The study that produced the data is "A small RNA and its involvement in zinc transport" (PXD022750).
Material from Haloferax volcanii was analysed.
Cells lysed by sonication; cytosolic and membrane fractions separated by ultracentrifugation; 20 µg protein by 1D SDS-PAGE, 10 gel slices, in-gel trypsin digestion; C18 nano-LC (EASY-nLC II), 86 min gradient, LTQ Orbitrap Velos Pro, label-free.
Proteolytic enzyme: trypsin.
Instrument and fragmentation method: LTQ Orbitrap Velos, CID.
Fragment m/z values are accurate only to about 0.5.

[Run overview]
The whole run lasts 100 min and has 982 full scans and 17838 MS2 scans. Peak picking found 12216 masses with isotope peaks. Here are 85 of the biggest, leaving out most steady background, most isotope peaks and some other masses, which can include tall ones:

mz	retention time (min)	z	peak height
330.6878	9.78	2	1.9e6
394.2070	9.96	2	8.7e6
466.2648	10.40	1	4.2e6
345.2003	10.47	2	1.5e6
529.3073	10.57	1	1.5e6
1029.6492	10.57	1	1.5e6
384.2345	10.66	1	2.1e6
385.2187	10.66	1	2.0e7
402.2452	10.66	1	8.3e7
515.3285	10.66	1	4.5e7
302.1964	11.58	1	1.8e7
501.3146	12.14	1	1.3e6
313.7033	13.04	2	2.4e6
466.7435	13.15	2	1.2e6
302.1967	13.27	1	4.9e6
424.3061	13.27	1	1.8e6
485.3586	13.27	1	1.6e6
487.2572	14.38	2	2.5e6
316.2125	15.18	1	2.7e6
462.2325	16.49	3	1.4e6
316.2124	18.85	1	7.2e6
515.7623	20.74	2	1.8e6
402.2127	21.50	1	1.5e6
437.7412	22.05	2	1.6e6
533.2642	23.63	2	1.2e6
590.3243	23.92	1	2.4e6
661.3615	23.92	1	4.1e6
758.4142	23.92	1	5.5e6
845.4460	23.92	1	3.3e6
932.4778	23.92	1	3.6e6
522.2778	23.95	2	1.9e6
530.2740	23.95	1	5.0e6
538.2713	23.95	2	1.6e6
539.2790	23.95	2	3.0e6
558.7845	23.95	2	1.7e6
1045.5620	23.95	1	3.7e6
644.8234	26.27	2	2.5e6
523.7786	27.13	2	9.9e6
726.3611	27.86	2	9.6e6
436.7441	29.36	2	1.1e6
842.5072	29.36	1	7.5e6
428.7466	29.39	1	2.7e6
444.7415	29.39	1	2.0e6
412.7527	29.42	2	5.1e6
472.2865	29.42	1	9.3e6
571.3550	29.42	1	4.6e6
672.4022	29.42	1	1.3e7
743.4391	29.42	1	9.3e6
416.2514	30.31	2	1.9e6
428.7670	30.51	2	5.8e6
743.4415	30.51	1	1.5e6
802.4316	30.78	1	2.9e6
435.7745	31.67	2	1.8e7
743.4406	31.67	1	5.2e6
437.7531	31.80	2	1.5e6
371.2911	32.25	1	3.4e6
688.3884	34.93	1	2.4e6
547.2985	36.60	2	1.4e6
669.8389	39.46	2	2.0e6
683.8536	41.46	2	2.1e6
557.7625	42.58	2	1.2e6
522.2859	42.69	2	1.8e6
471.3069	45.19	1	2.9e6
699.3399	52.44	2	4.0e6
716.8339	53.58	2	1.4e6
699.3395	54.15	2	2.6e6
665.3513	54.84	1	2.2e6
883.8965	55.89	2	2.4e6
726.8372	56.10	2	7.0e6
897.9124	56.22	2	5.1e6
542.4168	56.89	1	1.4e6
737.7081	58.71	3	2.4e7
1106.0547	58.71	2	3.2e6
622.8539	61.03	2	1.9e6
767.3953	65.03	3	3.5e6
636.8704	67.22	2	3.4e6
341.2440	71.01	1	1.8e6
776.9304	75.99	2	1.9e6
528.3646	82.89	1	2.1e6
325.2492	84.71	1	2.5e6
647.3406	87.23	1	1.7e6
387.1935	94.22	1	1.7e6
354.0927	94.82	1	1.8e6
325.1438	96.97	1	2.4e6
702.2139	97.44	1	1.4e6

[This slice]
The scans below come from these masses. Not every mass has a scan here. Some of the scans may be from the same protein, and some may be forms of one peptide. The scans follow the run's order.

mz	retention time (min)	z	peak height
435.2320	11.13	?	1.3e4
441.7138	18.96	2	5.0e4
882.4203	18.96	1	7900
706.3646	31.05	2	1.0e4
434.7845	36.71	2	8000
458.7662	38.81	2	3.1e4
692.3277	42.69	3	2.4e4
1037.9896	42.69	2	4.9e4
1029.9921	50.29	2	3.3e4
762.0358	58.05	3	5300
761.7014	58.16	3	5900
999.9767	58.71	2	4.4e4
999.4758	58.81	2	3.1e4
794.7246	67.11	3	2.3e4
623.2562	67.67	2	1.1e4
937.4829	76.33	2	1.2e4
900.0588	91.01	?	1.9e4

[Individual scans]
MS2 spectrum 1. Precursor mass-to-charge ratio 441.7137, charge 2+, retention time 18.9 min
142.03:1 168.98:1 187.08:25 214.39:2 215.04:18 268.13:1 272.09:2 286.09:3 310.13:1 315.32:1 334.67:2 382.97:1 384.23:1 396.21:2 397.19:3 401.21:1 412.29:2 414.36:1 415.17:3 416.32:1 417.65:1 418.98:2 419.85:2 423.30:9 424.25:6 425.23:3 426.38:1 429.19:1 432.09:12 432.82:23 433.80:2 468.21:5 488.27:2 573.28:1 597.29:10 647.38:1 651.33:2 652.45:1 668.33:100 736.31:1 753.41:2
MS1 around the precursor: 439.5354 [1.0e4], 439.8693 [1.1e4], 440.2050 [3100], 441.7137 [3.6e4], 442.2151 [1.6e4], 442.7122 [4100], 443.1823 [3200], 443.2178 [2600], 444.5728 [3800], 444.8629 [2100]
Fragment assignments: y5 597.29, y6 +A 668.33, b2 +DV 215.04, b3 +A 286.09, b4 +E 415.17, a2 187.08, precursor-18(2+) 432.82, b4 13C 416.32
Peptide: DVAEASYK
Match probability: 0.99
Protein: PLP-dependent cysteine synthase family protein (JK351_01670, A0A8T5BXA9)

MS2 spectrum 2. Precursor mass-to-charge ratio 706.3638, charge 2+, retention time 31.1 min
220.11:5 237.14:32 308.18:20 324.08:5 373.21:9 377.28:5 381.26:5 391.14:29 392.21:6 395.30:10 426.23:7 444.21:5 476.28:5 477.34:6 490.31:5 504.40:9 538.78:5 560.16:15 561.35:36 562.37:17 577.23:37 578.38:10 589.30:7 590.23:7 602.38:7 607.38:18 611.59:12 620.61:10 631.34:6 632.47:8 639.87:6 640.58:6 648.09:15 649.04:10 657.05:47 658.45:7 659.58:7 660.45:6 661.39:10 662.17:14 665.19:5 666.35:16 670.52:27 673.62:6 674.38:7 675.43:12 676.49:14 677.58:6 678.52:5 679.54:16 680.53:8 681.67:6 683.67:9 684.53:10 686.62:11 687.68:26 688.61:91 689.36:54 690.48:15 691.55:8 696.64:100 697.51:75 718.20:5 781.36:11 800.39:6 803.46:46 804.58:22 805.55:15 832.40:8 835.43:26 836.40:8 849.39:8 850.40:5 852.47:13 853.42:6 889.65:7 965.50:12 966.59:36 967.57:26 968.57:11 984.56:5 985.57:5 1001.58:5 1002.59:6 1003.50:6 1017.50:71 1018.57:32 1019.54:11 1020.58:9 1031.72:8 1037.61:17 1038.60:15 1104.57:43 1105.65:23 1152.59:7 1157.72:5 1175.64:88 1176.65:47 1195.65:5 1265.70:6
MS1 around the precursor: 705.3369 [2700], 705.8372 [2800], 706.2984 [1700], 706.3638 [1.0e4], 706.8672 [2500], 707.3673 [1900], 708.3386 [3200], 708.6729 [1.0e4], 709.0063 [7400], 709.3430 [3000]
Fragment assignments: y3 +YAK 381.26, y5 +PV 577.23, y6 +V 676.49, y9 +PDE 1017.50, y10 +S 1104.57, y11 +A 1175.64, y12(2+) +H 657.05, b2 +VH 237.14, b3 +A 308.18, b4 +S 395.30, b6 +PD 607.38, b8 +EV 835.43, b12 1265.70, y6-18 658.45, b4-18 377.28, b6-18 589.30, y5 13C 578.38, y6 13C 677.58, b8 13C 836.40, y9 13C 1018.57, y10 13C 1105.65, y11 13C 1176.65
Peptide: VHASPDEVPVYAK
Match probability: 0.99
Protein: PLP-dependent cysteine synthase family protein (JK351_01670, A0A8T5BXA9)

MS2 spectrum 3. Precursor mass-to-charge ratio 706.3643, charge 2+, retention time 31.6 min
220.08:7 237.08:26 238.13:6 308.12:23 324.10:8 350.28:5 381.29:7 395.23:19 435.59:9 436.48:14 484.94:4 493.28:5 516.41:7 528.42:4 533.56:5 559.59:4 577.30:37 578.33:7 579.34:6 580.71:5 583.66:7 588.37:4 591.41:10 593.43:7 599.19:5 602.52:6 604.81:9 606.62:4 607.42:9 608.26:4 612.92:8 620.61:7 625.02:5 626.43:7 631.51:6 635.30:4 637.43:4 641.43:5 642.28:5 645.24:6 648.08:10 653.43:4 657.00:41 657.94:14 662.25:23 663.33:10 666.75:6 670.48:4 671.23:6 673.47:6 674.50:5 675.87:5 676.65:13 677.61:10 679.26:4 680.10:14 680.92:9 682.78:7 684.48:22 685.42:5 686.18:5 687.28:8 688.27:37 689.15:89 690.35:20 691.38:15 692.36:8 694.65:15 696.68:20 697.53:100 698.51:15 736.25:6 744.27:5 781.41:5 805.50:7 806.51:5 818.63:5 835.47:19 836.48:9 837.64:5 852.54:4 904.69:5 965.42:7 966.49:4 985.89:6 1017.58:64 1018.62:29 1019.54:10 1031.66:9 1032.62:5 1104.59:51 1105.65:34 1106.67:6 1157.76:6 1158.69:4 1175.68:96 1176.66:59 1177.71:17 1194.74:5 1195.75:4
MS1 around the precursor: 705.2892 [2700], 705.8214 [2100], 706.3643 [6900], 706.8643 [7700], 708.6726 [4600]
The same precursor as scan 2 and at about the same time. The peaks in common include scan 2's b8, y3, y5, y6, y9, y10, y11 and y12(2+).
Fragment assignments: y3 +YAK 381.29, y5 +PV 577.30, y6 +V 676.65, y7 +E 805.50, y9 +PD 1017.58, y10 +S 1104.59, y11 +A 1175.68, y12(2+) +H 657.00, b2 +VH 237.08, b3 +A 308.12, b4 +S 395.23, b6 +PD 607.42, b7 +E 736.25, b8 +V 835.47, b10 +PV 1031.66, b11 +Y 1194.74, y12-18(2+) 648.08, precursor-18(2+) 697.53, y5 13C 578.33, b6 13C 608.26, b8 13C 836.48, y9 13C 1018.62, b10 13C 1032.62, y10 13C 1105.65, y11 13C 1176.66, b11 13C 1195.75
Peptide: VHASPDEVPVYAK
Match probability: 0.99
Protein: PLP-dependent cysteine synthase family protein (JK351_01670, A0A8T5BXA9)

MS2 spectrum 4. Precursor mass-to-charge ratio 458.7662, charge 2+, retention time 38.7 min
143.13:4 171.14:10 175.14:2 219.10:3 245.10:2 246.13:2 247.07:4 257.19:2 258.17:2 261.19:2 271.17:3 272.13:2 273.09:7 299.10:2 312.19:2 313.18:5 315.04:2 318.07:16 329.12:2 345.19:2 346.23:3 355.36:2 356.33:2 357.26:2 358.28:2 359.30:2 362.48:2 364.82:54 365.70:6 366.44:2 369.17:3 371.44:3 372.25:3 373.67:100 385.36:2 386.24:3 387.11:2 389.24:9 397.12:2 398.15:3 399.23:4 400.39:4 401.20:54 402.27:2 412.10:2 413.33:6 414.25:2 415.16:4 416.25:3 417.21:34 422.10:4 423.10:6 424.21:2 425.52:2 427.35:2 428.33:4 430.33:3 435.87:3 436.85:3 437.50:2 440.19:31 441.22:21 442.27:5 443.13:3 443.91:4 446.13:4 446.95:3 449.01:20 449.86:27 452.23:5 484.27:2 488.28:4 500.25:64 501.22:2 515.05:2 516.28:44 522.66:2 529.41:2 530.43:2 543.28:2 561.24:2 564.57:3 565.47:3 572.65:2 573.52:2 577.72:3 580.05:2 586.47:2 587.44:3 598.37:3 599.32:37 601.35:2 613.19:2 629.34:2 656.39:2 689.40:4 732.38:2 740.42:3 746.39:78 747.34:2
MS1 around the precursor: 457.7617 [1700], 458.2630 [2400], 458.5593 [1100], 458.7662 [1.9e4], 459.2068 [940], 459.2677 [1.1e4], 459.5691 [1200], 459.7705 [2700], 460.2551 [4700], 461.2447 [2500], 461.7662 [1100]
Fragment assignments: y1 +R 175.14, y3 +PE 401.20, y4 +V 500.25, y5 +V 599.32, y6 +F 746.39, y6(2+) 373.67, b2 +AV 171.14, b3 +F 318.07, b4 +V 417.21, b5 +V 516.28, b4-18 399.23, a2 143.13, a4 389.24, precursor-18(2+) 449.86, y3 13C 402.27, y4 13C 501.22, y6 13C 747.34
Peptide: AVFVVPER
Match probability: 0.99
Protein: PLP-dependent cysteine synthase family protein (JK351_01670, A0A8T5BXA9)

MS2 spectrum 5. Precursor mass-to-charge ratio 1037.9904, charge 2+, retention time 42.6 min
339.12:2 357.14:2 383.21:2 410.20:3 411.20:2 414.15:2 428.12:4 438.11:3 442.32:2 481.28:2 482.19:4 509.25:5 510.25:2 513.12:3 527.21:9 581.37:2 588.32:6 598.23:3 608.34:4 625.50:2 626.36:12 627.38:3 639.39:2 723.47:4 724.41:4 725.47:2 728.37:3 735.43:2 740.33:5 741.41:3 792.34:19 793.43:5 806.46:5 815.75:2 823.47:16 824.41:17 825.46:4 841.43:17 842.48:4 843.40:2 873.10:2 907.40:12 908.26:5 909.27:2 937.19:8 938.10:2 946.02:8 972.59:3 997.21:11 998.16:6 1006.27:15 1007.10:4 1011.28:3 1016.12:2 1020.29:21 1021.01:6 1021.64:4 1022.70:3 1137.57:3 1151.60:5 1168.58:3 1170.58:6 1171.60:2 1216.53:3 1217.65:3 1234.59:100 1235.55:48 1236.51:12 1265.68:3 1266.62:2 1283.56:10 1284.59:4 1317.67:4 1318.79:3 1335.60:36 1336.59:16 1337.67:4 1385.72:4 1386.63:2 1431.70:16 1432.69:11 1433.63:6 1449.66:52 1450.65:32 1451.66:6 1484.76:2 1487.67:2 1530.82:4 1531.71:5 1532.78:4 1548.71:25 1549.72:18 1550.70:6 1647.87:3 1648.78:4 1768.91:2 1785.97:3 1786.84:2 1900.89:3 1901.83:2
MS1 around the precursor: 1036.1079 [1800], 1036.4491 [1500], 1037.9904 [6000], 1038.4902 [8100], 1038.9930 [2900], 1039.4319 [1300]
Fragment assignments: y6 588.32, y7 +M(ox) 735.43, y8 +G 792.34, y9 +D 907.40, y11 +TE 1137.57, y12 +P 1234.59, y13 +T 1335.60, y14 +N 1449.66, y15 +V 1548.71, y16 +V 1647.87, y19(2+) +GAD 946.02, b5 428.12, b6 +V 527.21, b7 +V 626.36, b8 +N 740.33, b9 +T 841.43, b12 +PTE 1168.58, b13 +D 1283.56, b15 +GM(ox) 1487.67, b19 1785.97, b20 +D 1900.89, y12-18 1216.53, y13-18 1317.67, y14-18 1431.70, y15-17 1531.71, b5-18 410.20, b6-18 509.25, b7-18 608.34, b8-17 723.47, b9-18 823.47, b9-17 824.41, b11-18 1021.64, b12-17 1151.60, b13-18 1265.68, b7 13C 627.38, y8 13C 793.43, b9-17 13C 825.46, b9 13C 842.48, y9 13C 908.26, y12-18 13C 1217.65, y12 13C 1235.55, b13 13C 1284.59, y13-18 13C 1318.79, y13 13C 1336.59, y14-18 13C 1432.69, y14 13C 1450.65, y15-17 13C 1532.78, y15 13C 1549.72, y16 13C 1648.78, b19 13C 1786.84, b20 13C 1901.83
Peptide: ALGADVVNTPTEDGM(ox)GGAIDR
Match probability: 0.99
Protein: PLP-dependent cysteine synthase family protein (JK351_01670, A0A8T5BXA9)

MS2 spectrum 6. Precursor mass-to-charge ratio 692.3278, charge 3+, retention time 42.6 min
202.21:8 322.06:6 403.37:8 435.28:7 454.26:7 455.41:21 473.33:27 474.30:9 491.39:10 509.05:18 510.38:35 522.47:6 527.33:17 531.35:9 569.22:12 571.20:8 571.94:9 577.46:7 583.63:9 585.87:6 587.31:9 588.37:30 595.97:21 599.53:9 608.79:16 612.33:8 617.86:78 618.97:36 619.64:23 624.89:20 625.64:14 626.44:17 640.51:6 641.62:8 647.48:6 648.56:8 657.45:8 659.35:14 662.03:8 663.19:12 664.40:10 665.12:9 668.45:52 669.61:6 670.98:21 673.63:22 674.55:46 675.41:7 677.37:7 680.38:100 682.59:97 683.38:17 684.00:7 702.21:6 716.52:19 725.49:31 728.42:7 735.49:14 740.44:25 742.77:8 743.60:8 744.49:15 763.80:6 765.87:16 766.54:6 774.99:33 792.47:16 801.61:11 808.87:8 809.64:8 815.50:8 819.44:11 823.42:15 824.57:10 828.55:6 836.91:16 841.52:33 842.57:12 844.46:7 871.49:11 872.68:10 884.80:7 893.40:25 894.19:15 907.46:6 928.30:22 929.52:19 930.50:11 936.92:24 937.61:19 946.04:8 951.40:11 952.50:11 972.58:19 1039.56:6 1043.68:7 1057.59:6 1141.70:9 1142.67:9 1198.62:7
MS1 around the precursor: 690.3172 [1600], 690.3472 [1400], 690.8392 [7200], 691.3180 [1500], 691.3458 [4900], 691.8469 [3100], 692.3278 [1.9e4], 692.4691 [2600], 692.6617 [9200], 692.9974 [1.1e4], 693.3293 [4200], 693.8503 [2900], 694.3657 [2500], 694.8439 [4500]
Same neutral mass as scan 5, in a different charge state and at about the same time. The peaks in common include scan 5's b6, b7, b8, b9, y6, y8, y9 and y19(2+).
Fragment assignments: y3 +IDR 403.37, y3(2+) 202.21, y5 +GA 531.35, y6 +G 588.37, y8 +GM(ox) 792.47, y9 +D 907.46, y9(2+) 454.26, y11(2+) +TE 569.22, y12(2+) +P 617.86, y13(2+) +T 668.45, y14(2+) +N 725.49, y15(2+) +V 774.99, y19(2+) 946.04, b6 527.33, b7 +V 626.44, b8 +N 740.44, b9 +T 841.52, b11 +PT 1039.56, b14(2+) +EDG 670.98, b15(2+) +M(ox) 744.49, b17(2+) +GG 801.61, b18(2+) +A 836.91, b19(2+) +I 893.40, b9-18 823.42, b14-18(2+) 662.03, y7 or b15-18(2+) 735.49, b9 13C 842.57
Peptide: ALGADVVNTPTEDGM(ox)GGAIDR
Match probability: 0.99
Protein: PLP-dependent cysteine synthase family protein (JK351_01670, A0A8T5BXA9)

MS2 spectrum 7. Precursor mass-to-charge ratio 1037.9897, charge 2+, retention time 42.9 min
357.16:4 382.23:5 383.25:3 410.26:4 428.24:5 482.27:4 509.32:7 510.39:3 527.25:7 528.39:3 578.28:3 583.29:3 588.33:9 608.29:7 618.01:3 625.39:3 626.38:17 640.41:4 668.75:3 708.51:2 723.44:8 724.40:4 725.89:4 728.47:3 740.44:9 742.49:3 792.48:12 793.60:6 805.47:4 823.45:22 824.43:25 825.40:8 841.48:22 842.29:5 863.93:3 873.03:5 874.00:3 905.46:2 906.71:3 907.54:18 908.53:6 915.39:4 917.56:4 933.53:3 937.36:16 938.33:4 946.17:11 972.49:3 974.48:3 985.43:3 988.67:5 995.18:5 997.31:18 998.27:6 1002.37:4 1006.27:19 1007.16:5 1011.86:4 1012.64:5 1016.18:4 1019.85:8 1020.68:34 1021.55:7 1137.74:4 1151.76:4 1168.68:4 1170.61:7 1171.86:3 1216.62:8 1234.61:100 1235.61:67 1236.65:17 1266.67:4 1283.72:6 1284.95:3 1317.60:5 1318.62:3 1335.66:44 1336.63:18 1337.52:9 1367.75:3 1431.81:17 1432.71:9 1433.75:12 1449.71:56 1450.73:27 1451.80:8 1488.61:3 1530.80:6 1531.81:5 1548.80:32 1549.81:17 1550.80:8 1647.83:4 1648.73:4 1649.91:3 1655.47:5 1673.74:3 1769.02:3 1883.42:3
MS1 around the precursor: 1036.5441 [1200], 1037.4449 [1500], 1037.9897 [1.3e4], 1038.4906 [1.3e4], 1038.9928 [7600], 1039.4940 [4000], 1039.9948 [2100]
The same precursor as scan 5 and at about the same time. Shared peaks include scan 5's y8, y9, y12, y13, y14, y15, y16 and y19(2+).
Fragment assignments: y6 588.33, y8 +GM(ox) 792.48, y9 +D 907.54, y12 +PTE 1234.61, y12(2+) 618.01, y13 +T 1335.66, y14 +N 1449.71, y15 +V 1548.80, y16 +V 1647.83, y18(2+) +AD 917.56, y19(2+) +G 946.17, b5 428.24, b6 +V 527.25, b7 +V 626.38, b8 +N 740.44, b9 +T 841.48, b12 +PTE 1168.68, b13 +D 1283.72, y12-18 1216.62, y13-18 1317.60, y15-18 1530.80, b5-18 410.26, b6-18 509.32, b8-17 723.44, b9-18 823.45, b13-17 1266.67, b9-17 or y16(2+) 824.43, b6-18 13C 510.39, b6 13C 528.39, b8-17 13C 724.40, y8 13C 793.60, b9 13C 842.29, y9 13C 908.53, y12 13C 1235.61, y13 13C 1336.63, y14 13C 1450.73, y15 13C 1549.81, y16 13C 1648.73
Peptide: ALGADVVNTPTEDGM(ox)GGAIDR
Match probability: 0.99
Protein: PLP-dependent cysteine synthase family protein (JK351_01670, A0A8T5BXA9)

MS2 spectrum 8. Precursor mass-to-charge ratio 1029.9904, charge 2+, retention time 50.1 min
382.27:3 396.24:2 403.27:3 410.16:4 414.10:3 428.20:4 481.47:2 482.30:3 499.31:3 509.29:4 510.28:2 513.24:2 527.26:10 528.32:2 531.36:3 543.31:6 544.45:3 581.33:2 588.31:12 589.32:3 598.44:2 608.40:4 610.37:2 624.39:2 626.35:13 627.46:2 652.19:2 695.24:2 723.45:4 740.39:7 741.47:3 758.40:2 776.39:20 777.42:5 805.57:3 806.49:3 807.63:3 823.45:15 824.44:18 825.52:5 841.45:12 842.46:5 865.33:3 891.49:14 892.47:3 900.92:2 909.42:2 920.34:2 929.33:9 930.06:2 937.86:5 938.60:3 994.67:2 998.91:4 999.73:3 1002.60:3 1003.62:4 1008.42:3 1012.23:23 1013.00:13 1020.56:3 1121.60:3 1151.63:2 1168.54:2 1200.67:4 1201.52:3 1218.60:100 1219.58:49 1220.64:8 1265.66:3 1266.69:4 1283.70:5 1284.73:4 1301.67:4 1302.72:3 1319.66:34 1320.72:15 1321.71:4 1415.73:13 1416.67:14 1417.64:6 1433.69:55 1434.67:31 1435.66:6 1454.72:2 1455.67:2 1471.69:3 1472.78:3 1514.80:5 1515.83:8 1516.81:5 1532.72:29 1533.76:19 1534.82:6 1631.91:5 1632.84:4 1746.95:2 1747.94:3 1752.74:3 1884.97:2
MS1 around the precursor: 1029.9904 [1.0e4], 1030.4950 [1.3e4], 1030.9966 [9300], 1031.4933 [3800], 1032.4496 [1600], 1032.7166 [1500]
Against scan 6, the neutral mass is about 16.00 Da lighter. The peaks in common include that scan's b6, b7, b8, b9, y3, y5 and y6. Moved by the same mass: that scan's y8 to 776.39, y9 to 891.49.
Fragment assignments: y3 +IDR 403.27, y5 +GA 531.36, y6 +G 588.31, y8 +GM 776.39, y9 +D 891.49, y10 +E 1020.56, y11 +T 1121.60, y12 +P 1218.60, y13 +T 1319.66, y14 +N 1433.69, y15 +V 1532.72, y16 +V 1631.91, y17 +D 1746.95, y18(2+) +A 909.42, b5 428.20, b6 +V 527.26, b7 +V 626.35, b8 +N 740.39, b9 +T 841.45, b10 +P 938.60, b12 +TE 1168.54, b13 +D 1283.70, b15 +GM 1471.69, b20 1884.97, y5-18 513.24, y8-18 758.40, y13-18 1301.67, y14-18 1415.73, y14-17 1416.67, y15-18 1514.80, b5-18 410.16, b6-18 509.29, b7-18 608.40, b8-17 723.45, b9-18 823.45, b9-17 824.44, b12-17 1151.63, b13-18 1265.66, b13-17 1266.69, b15-17 1454.72, b19-17 1752.74, a6 499.31, a7 598.44, b6 13C 528.32, y6 13C 589.32, b7 13C 627.46, b8 13C 741.47, y8 13C 777.42, b9-17 13C 825.52, b9 13C 842.46, y9 13C 892.47, y12 13C 1219.58, b13 13C 1284.73, y13-18 13C 1302.72, y13 13C 1320.72, y14-17 13C 1417.64, y14 13C 1434.67, b15-17 13C 1455.67, b15 13C 1472.78, y15 13C 1533.76, y16 13C 1632.84
Peptide: ALGADVVNTPTEDGMGGAIDR
Match probability: 0.99
Protein: PLP-dependent cysteine synthase family protein (JK351_01670, A0A8T5BXA9)

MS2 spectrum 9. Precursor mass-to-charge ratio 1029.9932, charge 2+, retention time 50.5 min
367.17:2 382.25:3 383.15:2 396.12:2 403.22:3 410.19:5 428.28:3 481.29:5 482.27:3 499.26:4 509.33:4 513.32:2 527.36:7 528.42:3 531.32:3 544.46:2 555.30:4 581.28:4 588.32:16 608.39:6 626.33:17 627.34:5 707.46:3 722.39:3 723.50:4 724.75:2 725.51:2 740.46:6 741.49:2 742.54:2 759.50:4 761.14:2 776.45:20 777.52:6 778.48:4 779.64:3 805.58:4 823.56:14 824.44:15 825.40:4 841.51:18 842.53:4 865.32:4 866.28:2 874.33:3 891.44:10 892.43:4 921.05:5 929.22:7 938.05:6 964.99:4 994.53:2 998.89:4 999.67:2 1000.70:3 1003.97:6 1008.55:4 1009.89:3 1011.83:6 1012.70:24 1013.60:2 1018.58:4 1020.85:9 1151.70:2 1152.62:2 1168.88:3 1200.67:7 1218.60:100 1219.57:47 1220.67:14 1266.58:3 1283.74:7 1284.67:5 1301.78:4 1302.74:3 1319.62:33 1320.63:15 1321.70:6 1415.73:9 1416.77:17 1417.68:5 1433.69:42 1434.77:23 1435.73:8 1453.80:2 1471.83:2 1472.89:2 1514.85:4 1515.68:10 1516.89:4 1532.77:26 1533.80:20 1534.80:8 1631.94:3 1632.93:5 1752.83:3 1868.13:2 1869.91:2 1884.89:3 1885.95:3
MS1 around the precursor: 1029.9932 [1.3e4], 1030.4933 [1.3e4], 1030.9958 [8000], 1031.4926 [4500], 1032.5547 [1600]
The same precursor as scan 8 and at about the same time. Shared peaks include that scan's y6, y8, y9, y12, y13, y14, y15 and y16.
Fragment assignments: y3 +IDR 403.22, y5 +GA 531.32, y6 +G 588.32, y8 +GM 776.45, y9 +D 891.44, y12 +PTE 1218.60, y13 +T 1319.62, y14 +N 1433.69, y15 +V 1532.77, y16 +V 1631.94, y19(2+) +GAD 938.05, y20(2+) +L 994.53, b5 428.28, b6 +V 527.36, b7 +V 626.33, b8 +N 740.46, b9 +T 841.51, b13 1283.74, b15 +GM 1471.83, b20 1884.89, y5-18 513.32, y12-18 1200.67, y14-18 1415.73, y15-17 1515.68, b5-18 410.19, b6-18 509.33, b7-18 608.39, b8-18 722.39, b8-17 723.50, b9-18 823.56, b9-17 824.44, b12-17 1151.70, b13-17 1266.58, b15-18 1453.80, b19-17 1752.83, a6 499.26, precursor-18(2+) 1020.85, b6 13C 528.42, b7 13C 627.34, b8 13C 741.49, y8 13C 777.52, b9-17 13C 825.40, b9 13C 842.53, y9 13C 892.43, b12-17 13C 1152.62, y12 13C 1219.57, b13 13C 1284.67, y13 13C 1320.63, y14 13C 1434.77, b15 13C 1472.89, y15 13C 1533.80, b20 13C 1885.95
Peptide: ALGADVVNTPTEDGMGGAIDR
Match probability: 0.99
Protein: PLP-dependent cysteine synthase family protein (JK351_01670, A0A8T5BXA9)

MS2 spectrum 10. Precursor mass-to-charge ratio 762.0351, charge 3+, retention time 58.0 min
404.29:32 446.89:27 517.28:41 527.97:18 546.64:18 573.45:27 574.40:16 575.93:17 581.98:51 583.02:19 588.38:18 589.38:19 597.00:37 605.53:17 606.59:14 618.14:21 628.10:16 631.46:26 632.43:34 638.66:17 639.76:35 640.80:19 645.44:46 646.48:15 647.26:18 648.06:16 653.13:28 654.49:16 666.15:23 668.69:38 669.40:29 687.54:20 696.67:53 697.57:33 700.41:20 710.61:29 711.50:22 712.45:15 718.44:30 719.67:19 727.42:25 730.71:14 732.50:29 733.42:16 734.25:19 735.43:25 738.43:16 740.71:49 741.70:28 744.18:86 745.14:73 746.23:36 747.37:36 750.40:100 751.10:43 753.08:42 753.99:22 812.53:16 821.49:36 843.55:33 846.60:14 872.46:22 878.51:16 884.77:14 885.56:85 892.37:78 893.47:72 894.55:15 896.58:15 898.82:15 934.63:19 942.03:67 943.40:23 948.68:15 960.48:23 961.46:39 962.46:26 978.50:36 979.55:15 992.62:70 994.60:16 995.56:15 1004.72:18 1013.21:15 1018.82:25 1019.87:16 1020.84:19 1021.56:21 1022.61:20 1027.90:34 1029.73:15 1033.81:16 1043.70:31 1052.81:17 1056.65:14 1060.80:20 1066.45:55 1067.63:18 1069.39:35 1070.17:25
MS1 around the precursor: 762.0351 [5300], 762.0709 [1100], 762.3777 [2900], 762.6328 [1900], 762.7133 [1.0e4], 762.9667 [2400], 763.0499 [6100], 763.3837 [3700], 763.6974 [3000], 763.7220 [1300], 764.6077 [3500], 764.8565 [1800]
Fragment assignments: y6 666.15, y9 +EPE 1021.56, b7(2+) or y8(2+) 446.89, y13(2+) or b12(2+) 696.67, y8 or b7 892.37
Peptide: ERNEDTFVTAVEPEGSLYAR via the M+1 peak
Match probability: 0.50
Not ruled out: ERN(deam)EDTFVTAVEPEGSLYAR - 0.45
The extra dalton could be deamidation or an isotope peak.
Protein: PLP-dependent cysteine synthase family protein (JK351_01670, A0A8T5BXA9)

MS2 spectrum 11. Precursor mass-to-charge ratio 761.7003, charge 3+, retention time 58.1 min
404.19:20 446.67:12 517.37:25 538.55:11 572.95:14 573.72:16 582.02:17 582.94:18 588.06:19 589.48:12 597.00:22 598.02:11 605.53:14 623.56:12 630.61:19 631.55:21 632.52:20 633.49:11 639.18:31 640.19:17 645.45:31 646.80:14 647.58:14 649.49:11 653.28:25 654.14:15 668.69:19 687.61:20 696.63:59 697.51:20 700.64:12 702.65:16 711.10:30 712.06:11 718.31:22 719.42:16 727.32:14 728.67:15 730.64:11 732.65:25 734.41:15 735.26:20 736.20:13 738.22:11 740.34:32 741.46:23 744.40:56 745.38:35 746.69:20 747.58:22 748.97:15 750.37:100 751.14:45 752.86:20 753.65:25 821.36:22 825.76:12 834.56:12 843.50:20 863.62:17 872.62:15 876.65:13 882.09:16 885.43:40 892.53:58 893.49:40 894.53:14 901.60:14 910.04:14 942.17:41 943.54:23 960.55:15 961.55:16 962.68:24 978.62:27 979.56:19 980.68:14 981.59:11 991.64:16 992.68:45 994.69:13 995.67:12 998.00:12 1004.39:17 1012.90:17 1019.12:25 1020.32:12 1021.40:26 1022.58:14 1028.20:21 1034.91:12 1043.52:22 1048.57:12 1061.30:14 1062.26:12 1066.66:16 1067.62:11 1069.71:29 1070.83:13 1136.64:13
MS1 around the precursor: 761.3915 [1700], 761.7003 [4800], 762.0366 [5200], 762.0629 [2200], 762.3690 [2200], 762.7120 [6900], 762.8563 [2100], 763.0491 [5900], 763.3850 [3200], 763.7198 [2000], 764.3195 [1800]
Fragment assignments: y8 892.53, y9 +E 1021.40, b8 991.64, y13(2+) or b12(2+) 696.63, y8 13C 893.49, y9 13C 1022.58
Peptide: ERNEDTFVTAVEPEGSLYAR
Match probability: 0.90
Protein: PLP-dependent cysteine synthase family protein (JK351_01670, A0A8T5BXA9)

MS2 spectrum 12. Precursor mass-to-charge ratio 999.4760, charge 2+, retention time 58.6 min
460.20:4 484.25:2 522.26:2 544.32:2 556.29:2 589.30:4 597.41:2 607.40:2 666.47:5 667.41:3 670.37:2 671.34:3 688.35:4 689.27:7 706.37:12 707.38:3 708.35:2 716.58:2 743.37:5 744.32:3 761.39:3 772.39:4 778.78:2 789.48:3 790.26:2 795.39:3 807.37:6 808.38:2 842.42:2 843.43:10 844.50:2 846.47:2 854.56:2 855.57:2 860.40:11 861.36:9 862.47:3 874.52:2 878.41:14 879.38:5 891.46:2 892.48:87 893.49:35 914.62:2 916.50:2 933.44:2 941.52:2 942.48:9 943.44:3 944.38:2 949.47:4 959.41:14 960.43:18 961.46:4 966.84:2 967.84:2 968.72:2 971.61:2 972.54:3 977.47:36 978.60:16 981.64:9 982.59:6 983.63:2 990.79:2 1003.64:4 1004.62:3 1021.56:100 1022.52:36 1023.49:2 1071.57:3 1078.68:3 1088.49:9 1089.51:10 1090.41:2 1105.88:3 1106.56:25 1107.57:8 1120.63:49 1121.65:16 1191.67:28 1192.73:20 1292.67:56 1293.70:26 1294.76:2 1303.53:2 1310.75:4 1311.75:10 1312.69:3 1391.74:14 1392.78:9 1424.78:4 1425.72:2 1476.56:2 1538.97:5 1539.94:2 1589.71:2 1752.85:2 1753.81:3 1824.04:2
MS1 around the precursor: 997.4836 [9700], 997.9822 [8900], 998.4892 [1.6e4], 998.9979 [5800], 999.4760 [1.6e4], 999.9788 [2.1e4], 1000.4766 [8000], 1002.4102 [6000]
Compared with scan 11, this peptide measures about 285.14 Da lighter. Shared peaks include scan 11's y8 and y9. Shifted by that mass: scan 11's b8 to 706.37 (b6 here).
Fragment assignments: y4 522.26, y6 +GS 666.47, y7 +E 795.39, y8 +P 892.48, y9 +E 1021.56, y10 +V 1120.63, y11 +A 1191.67, y12 +T 1292.67, y13 +V 1391.74, y14 +F 1538.97, y17(2+) +EDT 942.48, b4 460.20, b5 +F 607.40, b6 +V 706.37, b7 +T 807.37, b8 +A 878.41, b9 +V 977.47, b10 +E 1106.56, b15 1589.71, b16 +Y 1752.85, y9-18 1003.64, b5-18 589.30, b6-18 688.35, b6-17 689.27, b7-18 789.48, b8-18 860.40, b9-18 959.41, b9-17 960.43, b10-18 1088.49, b10-17 1089.51, a9 949.47, y6 13C 667.41, b6 13C 707.38, b7 13C 808.38, b8 13C 879.38, y8 13C 893.49, b9-17 13C 961.46, b9 13C 978.60, y9-18 13C 1004.62, y9 13C 1022.52, b10-17 13C 1090.41, b10 13C 1107.57, y10 13C 1121.65, y11 13C 1192.73, y12 13C 1293.70, y13 13C 1392.78, y14 13C 1539.94
Peptide: NEDTFVTAVEPEGSLYAR
Match probability: 0.99
Protein: PLP-dependent cysteine synthase family protein (JK351_01670, A0A8T5BXA9)

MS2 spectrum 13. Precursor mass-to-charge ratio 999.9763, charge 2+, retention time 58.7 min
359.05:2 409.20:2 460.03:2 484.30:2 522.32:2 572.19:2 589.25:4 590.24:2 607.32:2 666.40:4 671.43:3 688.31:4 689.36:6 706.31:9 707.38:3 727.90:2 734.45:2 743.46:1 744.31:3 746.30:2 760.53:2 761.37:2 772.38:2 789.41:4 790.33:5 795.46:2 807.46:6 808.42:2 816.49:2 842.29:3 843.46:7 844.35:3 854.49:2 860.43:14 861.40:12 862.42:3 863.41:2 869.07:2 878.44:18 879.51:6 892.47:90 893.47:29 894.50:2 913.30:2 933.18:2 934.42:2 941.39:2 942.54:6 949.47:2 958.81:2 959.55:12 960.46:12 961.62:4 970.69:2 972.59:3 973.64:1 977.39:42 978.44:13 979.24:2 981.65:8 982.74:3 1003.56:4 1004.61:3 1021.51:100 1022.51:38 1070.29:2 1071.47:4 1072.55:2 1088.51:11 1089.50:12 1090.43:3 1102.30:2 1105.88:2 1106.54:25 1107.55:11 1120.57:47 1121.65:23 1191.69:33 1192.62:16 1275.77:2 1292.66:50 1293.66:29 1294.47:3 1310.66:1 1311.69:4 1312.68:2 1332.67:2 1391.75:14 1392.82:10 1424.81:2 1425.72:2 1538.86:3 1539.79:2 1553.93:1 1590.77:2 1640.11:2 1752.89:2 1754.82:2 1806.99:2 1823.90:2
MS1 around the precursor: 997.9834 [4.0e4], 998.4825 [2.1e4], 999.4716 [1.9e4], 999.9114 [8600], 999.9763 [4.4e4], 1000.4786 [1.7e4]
Fragment assignments: y3 +YAR 409.20, y4 +L 522.32, y6 +GS 666.40, y7 +E 795.46, y8 +P 892.47, y9 +E 1021.51, y10 +V 1120.57, y11 +A 1191.69, y12 +T 1292.66, y13 +V 1391.75, y14 +F 1538.86, y16 +DT 1754.82, y17(2+) +E 942.54, b5 607.32, b6 +V 706.31, b7 +T 807.46, b8 +A 878.44, b9 +V 977.39, b10 +E 1106.54, b16 1752.89, b17 +A 1823.90, y9-18 1003.56, b5-18 589.25, b6-18 688.31, b6-17 689.36, b7-18 789.41, b7-17 790.33, b8-18 860.43, b9-18 959.55, b9-17 960.46, b10-18 1088.51, b10-17 1089.50, b6 13C 707.38, b7 13C 808.42, b8 13C 879.51, y8 13C 893.47, b9-17 13C 961.62, b9 13C 978.44, y9-18 13C 1004.61, y9 13C 1022.51, b10-17 13C 1090.43, b10 13C 1107.55, y10 13C 1121.65, y11 13C 1192.62, y12 13C 1293.66, y13 13C 1392.82, y14 13C 1539.79
Peptide: NEDTFVTAVEPEGSLYAR via the M+1 peak
Match probability: 0.99
Protein: PLP-dependent cysteine synthase family protein (JK351_01670, A0A8T5BXA9)

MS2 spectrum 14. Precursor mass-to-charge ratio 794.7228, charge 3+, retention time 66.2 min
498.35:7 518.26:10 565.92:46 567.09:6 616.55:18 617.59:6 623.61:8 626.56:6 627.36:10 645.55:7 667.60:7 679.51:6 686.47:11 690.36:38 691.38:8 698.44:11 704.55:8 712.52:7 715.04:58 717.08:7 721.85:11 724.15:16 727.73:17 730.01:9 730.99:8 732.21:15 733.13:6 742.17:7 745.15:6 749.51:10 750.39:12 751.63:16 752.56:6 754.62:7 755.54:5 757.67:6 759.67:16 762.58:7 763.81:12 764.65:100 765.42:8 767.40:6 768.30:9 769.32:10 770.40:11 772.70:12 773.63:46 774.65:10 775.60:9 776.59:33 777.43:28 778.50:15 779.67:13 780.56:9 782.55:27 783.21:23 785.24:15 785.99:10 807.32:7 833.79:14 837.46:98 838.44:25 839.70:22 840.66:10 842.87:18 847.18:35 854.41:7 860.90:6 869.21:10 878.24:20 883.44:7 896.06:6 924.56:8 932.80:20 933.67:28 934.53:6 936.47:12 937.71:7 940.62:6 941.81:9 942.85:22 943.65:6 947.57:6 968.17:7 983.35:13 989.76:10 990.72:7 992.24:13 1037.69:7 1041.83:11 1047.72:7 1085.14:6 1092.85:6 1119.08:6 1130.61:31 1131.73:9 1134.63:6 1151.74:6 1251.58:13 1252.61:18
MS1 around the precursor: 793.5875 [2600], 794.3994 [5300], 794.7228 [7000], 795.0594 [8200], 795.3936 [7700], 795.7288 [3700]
Fragment assignments: y6 690.36, y7 +F 837.46, y8 +V 936.47, y9 +T 1037.69, y17(2+) 942.85, y20(2+) +GDL 1085.14, b15(2+) 724.15, b16(2+) +V 773.63, b17(2+) +F 847.18, b15-18(2+) 715.04, b16-18(2+) 764.65, y6 13C 691.38, y7 13C 838.44
Peptide: AAAGDLDLPHDAVVTVFPDSSER
Match probability: 0.90
Protein: PLP-dependent cysteine synthase family protein (JK351_01670, A0A8T5BXA9)

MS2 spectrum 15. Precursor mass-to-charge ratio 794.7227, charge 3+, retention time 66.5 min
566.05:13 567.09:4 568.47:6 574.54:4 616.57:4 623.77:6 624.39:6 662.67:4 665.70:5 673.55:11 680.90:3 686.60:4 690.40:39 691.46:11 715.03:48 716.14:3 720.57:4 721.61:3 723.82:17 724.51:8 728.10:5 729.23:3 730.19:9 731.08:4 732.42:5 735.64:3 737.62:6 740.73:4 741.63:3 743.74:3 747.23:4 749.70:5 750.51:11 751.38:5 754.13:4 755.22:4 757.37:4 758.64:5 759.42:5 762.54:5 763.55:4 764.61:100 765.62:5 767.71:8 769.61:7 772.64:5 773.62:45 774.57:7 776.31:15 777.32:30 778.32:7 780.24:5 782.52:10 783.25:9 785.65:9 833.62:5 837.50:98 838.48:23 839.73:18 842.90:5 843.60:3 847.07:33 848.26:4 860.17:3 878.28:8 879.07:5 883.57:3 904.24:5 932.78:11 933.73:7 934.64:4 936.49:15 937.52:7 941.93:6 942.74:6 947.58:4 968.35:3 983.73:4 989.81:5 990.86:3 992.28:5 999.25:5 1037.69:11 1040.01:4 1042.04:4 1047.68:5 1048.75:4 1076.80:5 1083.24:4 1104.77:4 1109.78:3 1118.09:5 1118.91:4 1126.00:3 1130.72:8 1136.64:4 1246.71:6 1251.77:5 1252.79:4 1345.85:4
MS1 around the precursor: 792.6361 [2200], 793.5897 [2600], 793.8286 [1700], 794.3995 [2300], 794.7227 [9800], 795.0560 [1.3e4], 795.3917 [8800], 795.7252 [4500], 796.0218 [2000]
Same precursor as scan 14 and at about the same time. The peaks in common include that scan's b16(2+), b17(2+), y6, y7, y8 and y9.
Fragment assignments: y6 690.40, y7 +F 837.50, y8 +V 936.49, y9 +T 1037.69, y10 +V 1136.64, b13 1246.71, b14 +V 1345.85, b14(2+) 673.55, b16(2+) +TV 773.62, b17(2+) +F 847.07, b15-18(2+) 715.03, b16-18(2+) 764.61, b15(2+) or y20(3+) 723.82, y6 13C 691.46, y7 13C 838.48, y8 13C 937.52
Peptide: AAAGDLDLPHDAVVTVFPDSSER
Match probability: 0.99
Protein: PLP-dependent cysteine synthase family protein (JK351_01670, A0A8T5BXA9)

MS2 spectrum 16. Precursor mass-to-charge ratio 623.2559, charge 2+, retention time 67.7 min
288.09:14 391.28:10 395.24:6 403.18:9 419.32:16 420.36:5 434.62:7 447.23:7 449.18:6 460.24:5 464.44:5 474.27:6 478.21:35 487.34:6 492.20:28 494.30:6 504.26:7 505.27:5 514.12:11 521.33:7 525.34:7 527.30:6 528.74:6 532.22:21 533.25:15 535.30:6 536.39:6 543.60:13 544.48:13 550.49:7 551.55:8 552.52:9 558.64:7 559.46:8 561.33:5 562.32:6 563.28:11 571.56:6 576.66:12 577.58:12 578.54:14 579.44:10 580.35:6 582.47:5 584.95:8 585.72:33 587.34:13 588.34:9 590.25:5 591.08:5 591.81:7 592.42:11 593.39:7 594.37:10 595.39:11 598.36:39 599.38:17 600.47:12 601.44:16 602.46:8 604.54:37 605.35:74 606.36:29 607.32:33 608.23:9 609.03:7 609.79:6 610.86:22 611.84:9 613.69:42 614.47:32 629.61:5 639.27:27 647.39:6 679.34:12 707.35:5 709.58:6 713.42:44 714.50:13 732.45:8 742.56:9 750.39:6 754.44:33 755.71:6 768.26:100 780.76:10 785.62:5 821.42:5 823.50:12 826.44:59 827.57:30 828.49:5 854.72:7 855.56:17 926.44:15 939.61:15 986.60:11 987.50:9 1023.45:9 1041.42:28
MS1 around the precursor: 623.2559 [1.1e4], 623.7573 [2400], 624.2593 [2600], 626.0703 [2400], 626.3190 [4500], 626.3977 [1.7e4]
Fragment assignments: y3 +WEG 391.28, y4 +S 478.21, y5 +E 607.32, y6 +F 754.44, y8 +GD 926.44, b5 492.20, b6 +F 639.27, b7 +E 768.26, b8 +S 855.56, b9 +W 1041.42, y4-18 460.24, b5-18 474.27, b7-18 750.39, b9-18 1023.45, y5 13C 608.23
Peptide: GVYGDFESWEG
Match probability: 0.99
Protein: PLP-dependent cysteine synthase family protein (JK351_01670, A0A8T5BXA9)

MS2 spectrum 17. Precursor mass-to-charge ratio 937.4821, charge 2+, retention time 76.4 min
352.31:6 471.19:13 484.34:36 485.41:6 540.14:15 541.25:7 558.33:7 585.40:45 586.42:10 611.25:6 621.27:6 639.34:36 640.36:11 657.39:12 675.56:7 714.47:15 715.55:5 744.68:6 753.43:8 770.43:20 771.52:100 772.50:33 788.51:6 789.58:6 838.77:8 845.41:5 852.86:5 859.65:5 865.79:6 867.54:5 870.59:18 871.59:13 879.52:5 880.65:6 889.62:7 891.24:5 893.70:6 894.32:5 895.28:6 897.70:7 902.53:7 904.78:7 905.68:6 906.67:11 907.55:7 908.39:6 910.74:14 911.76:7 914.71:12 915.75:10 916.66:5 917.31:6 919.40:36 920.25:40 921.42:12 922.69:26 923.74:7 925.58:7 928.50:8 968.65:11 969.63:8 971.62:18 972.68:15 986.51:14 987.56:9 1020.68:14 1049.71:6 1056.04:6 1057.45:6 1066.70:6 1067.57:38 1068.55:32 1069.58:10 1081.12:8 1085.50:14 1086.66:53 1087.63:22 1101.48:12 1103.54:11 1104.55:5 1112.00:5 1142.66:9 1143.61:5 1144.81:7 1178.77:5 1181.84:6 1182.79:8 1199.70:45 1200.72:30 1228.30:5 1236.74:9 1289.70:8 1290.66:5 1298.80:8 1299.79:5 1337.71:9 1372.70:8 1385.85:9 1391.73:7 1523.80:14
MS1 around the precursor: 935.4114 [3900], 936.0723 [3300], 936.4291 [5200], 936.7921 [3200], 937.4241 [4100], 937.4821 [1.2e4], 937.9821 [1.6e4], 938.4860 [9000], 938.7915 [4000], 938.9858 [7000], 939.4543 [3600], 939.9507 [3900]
Fragment assignments: y4 484.34, y5 +T 585.40, y6 +E 714.47, y7 +G 771.52, y8 +V 870.59, y9 +T 971.62, y10 +D 1086.66, y11 +L 1199.70, y12 +V 1298.80, y13 +S 1385.85, b7 788.51, b10 +DTV 1103.54, b12 +GE 1289.70, y7-18 753.43, y11-17 1182.79, b4-18 471.19, b5-18 558.33, b6-18 657.39, b7-18 770.43, b9-18 986.51, b10-18 1085.50, b11-18 1142.66, b13-18 1372.70, precursor-18(2+) 928.50, y4 13C 485.41, y5 13C 586.42, y6 13C 715.55, y7 13C 772.50, y8 13C 871.59, b9-18 13C 987.56, y10 13C 1087.63, b10 13C 1104.55, b11-18 13C 1143.61, y11 13C 1200.72, b12 13C 1290.66, y12 13C 1299.79
Peptide: EPFDSVLDTVGETPLVR
Match probability: 0.99
Protein: PLP-dependent cysteine synthase family protein (JK351_01670, A0A8T5BXA9)

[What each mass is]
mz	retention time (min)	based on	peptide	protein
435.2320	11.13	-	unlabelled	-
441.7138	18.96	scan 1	DVAEASYK	PLP-dependent cysteine synthase family protein (A0A8T5BXA9)
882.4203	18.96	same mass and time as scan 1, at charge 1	DVAEASYK	PLP-dependent cysteine synthase family protein (A0A8T5BXA9)
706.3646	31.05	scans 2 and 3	VHASPDEVPVYAK	PLP-dependent cysteine synthase family protein (A0A8T5BXA9)
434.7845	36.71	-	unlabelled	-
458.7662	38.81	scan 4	AVFVVPER	PLP-dependent cysteine synthase family protein (A0A8T5BXA9)
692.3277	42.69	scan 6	ALGADVVNTPTEDGM(ox)GGAIDR	PLP-dependent cysteine synthase family protein (A0A8T5BXA9)
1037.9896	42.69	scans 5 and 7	ALGADVVNTPTEDGM(ox)GGAIDR	PLP-dependent cysteine synthase family protein (A0A8T5BXA9)
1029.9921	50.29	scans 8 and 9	ALGADVVNTPTEDGMGGAIDR	PLP-dependent cysteine synthase family protein (A0A8T5BXA9)
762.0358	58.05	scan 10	ERNEDTFVTAVEPEGSLYAR via the M+1 peak (uncertain)	PLP-dependent cysteine synthase family protein (A0A8T5BXA9)
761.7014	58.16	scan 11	ERNEDTFVTAVEPEGSLYAR	PLP-dependent cysteine synthase family protein (A0A8T5BXA9)
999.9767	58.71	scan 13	NEDTFVTAVEPEGSLYAR via the M+1 peak	PLP-dependent cysteine synthase family protein (A0A8T5BXA9)
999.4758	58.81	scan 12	NEDTFVTAVEPEGSLYAR	PLP-dependent cysteine synthase family protein (A0A8T5BXA9)
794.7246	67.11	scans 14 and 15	AAAGDLDLPHDAVVTVFPDSSER	PLP-dependent cysteine synthase family protein (A0A8T5BXA9)
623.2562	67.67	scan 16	GVYGDFESWEG	PLP-dependent cysteine synthase family protein (A0A8T5BXA9)
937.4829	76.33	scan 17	EPFDSVLDTVGETPLVR	PLP-dependent cysteine synthase family protein (A0A8T5BXA9)
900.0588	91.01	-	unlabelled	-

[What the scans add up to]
- Scans 1, 2, 3, 4, 5, 6, 7, 8, 9, 10, 11, 12, 13, 14, 15, 16 and 17: 9 peptides of PLP-dependent cysteine synthase family protein (JK351_01670, A0A8T5BXA9). These scans cover residues 6-35, 92-99, 110-130, 194-213, 218-225, 289-311 and 316-326 of its 326 residues.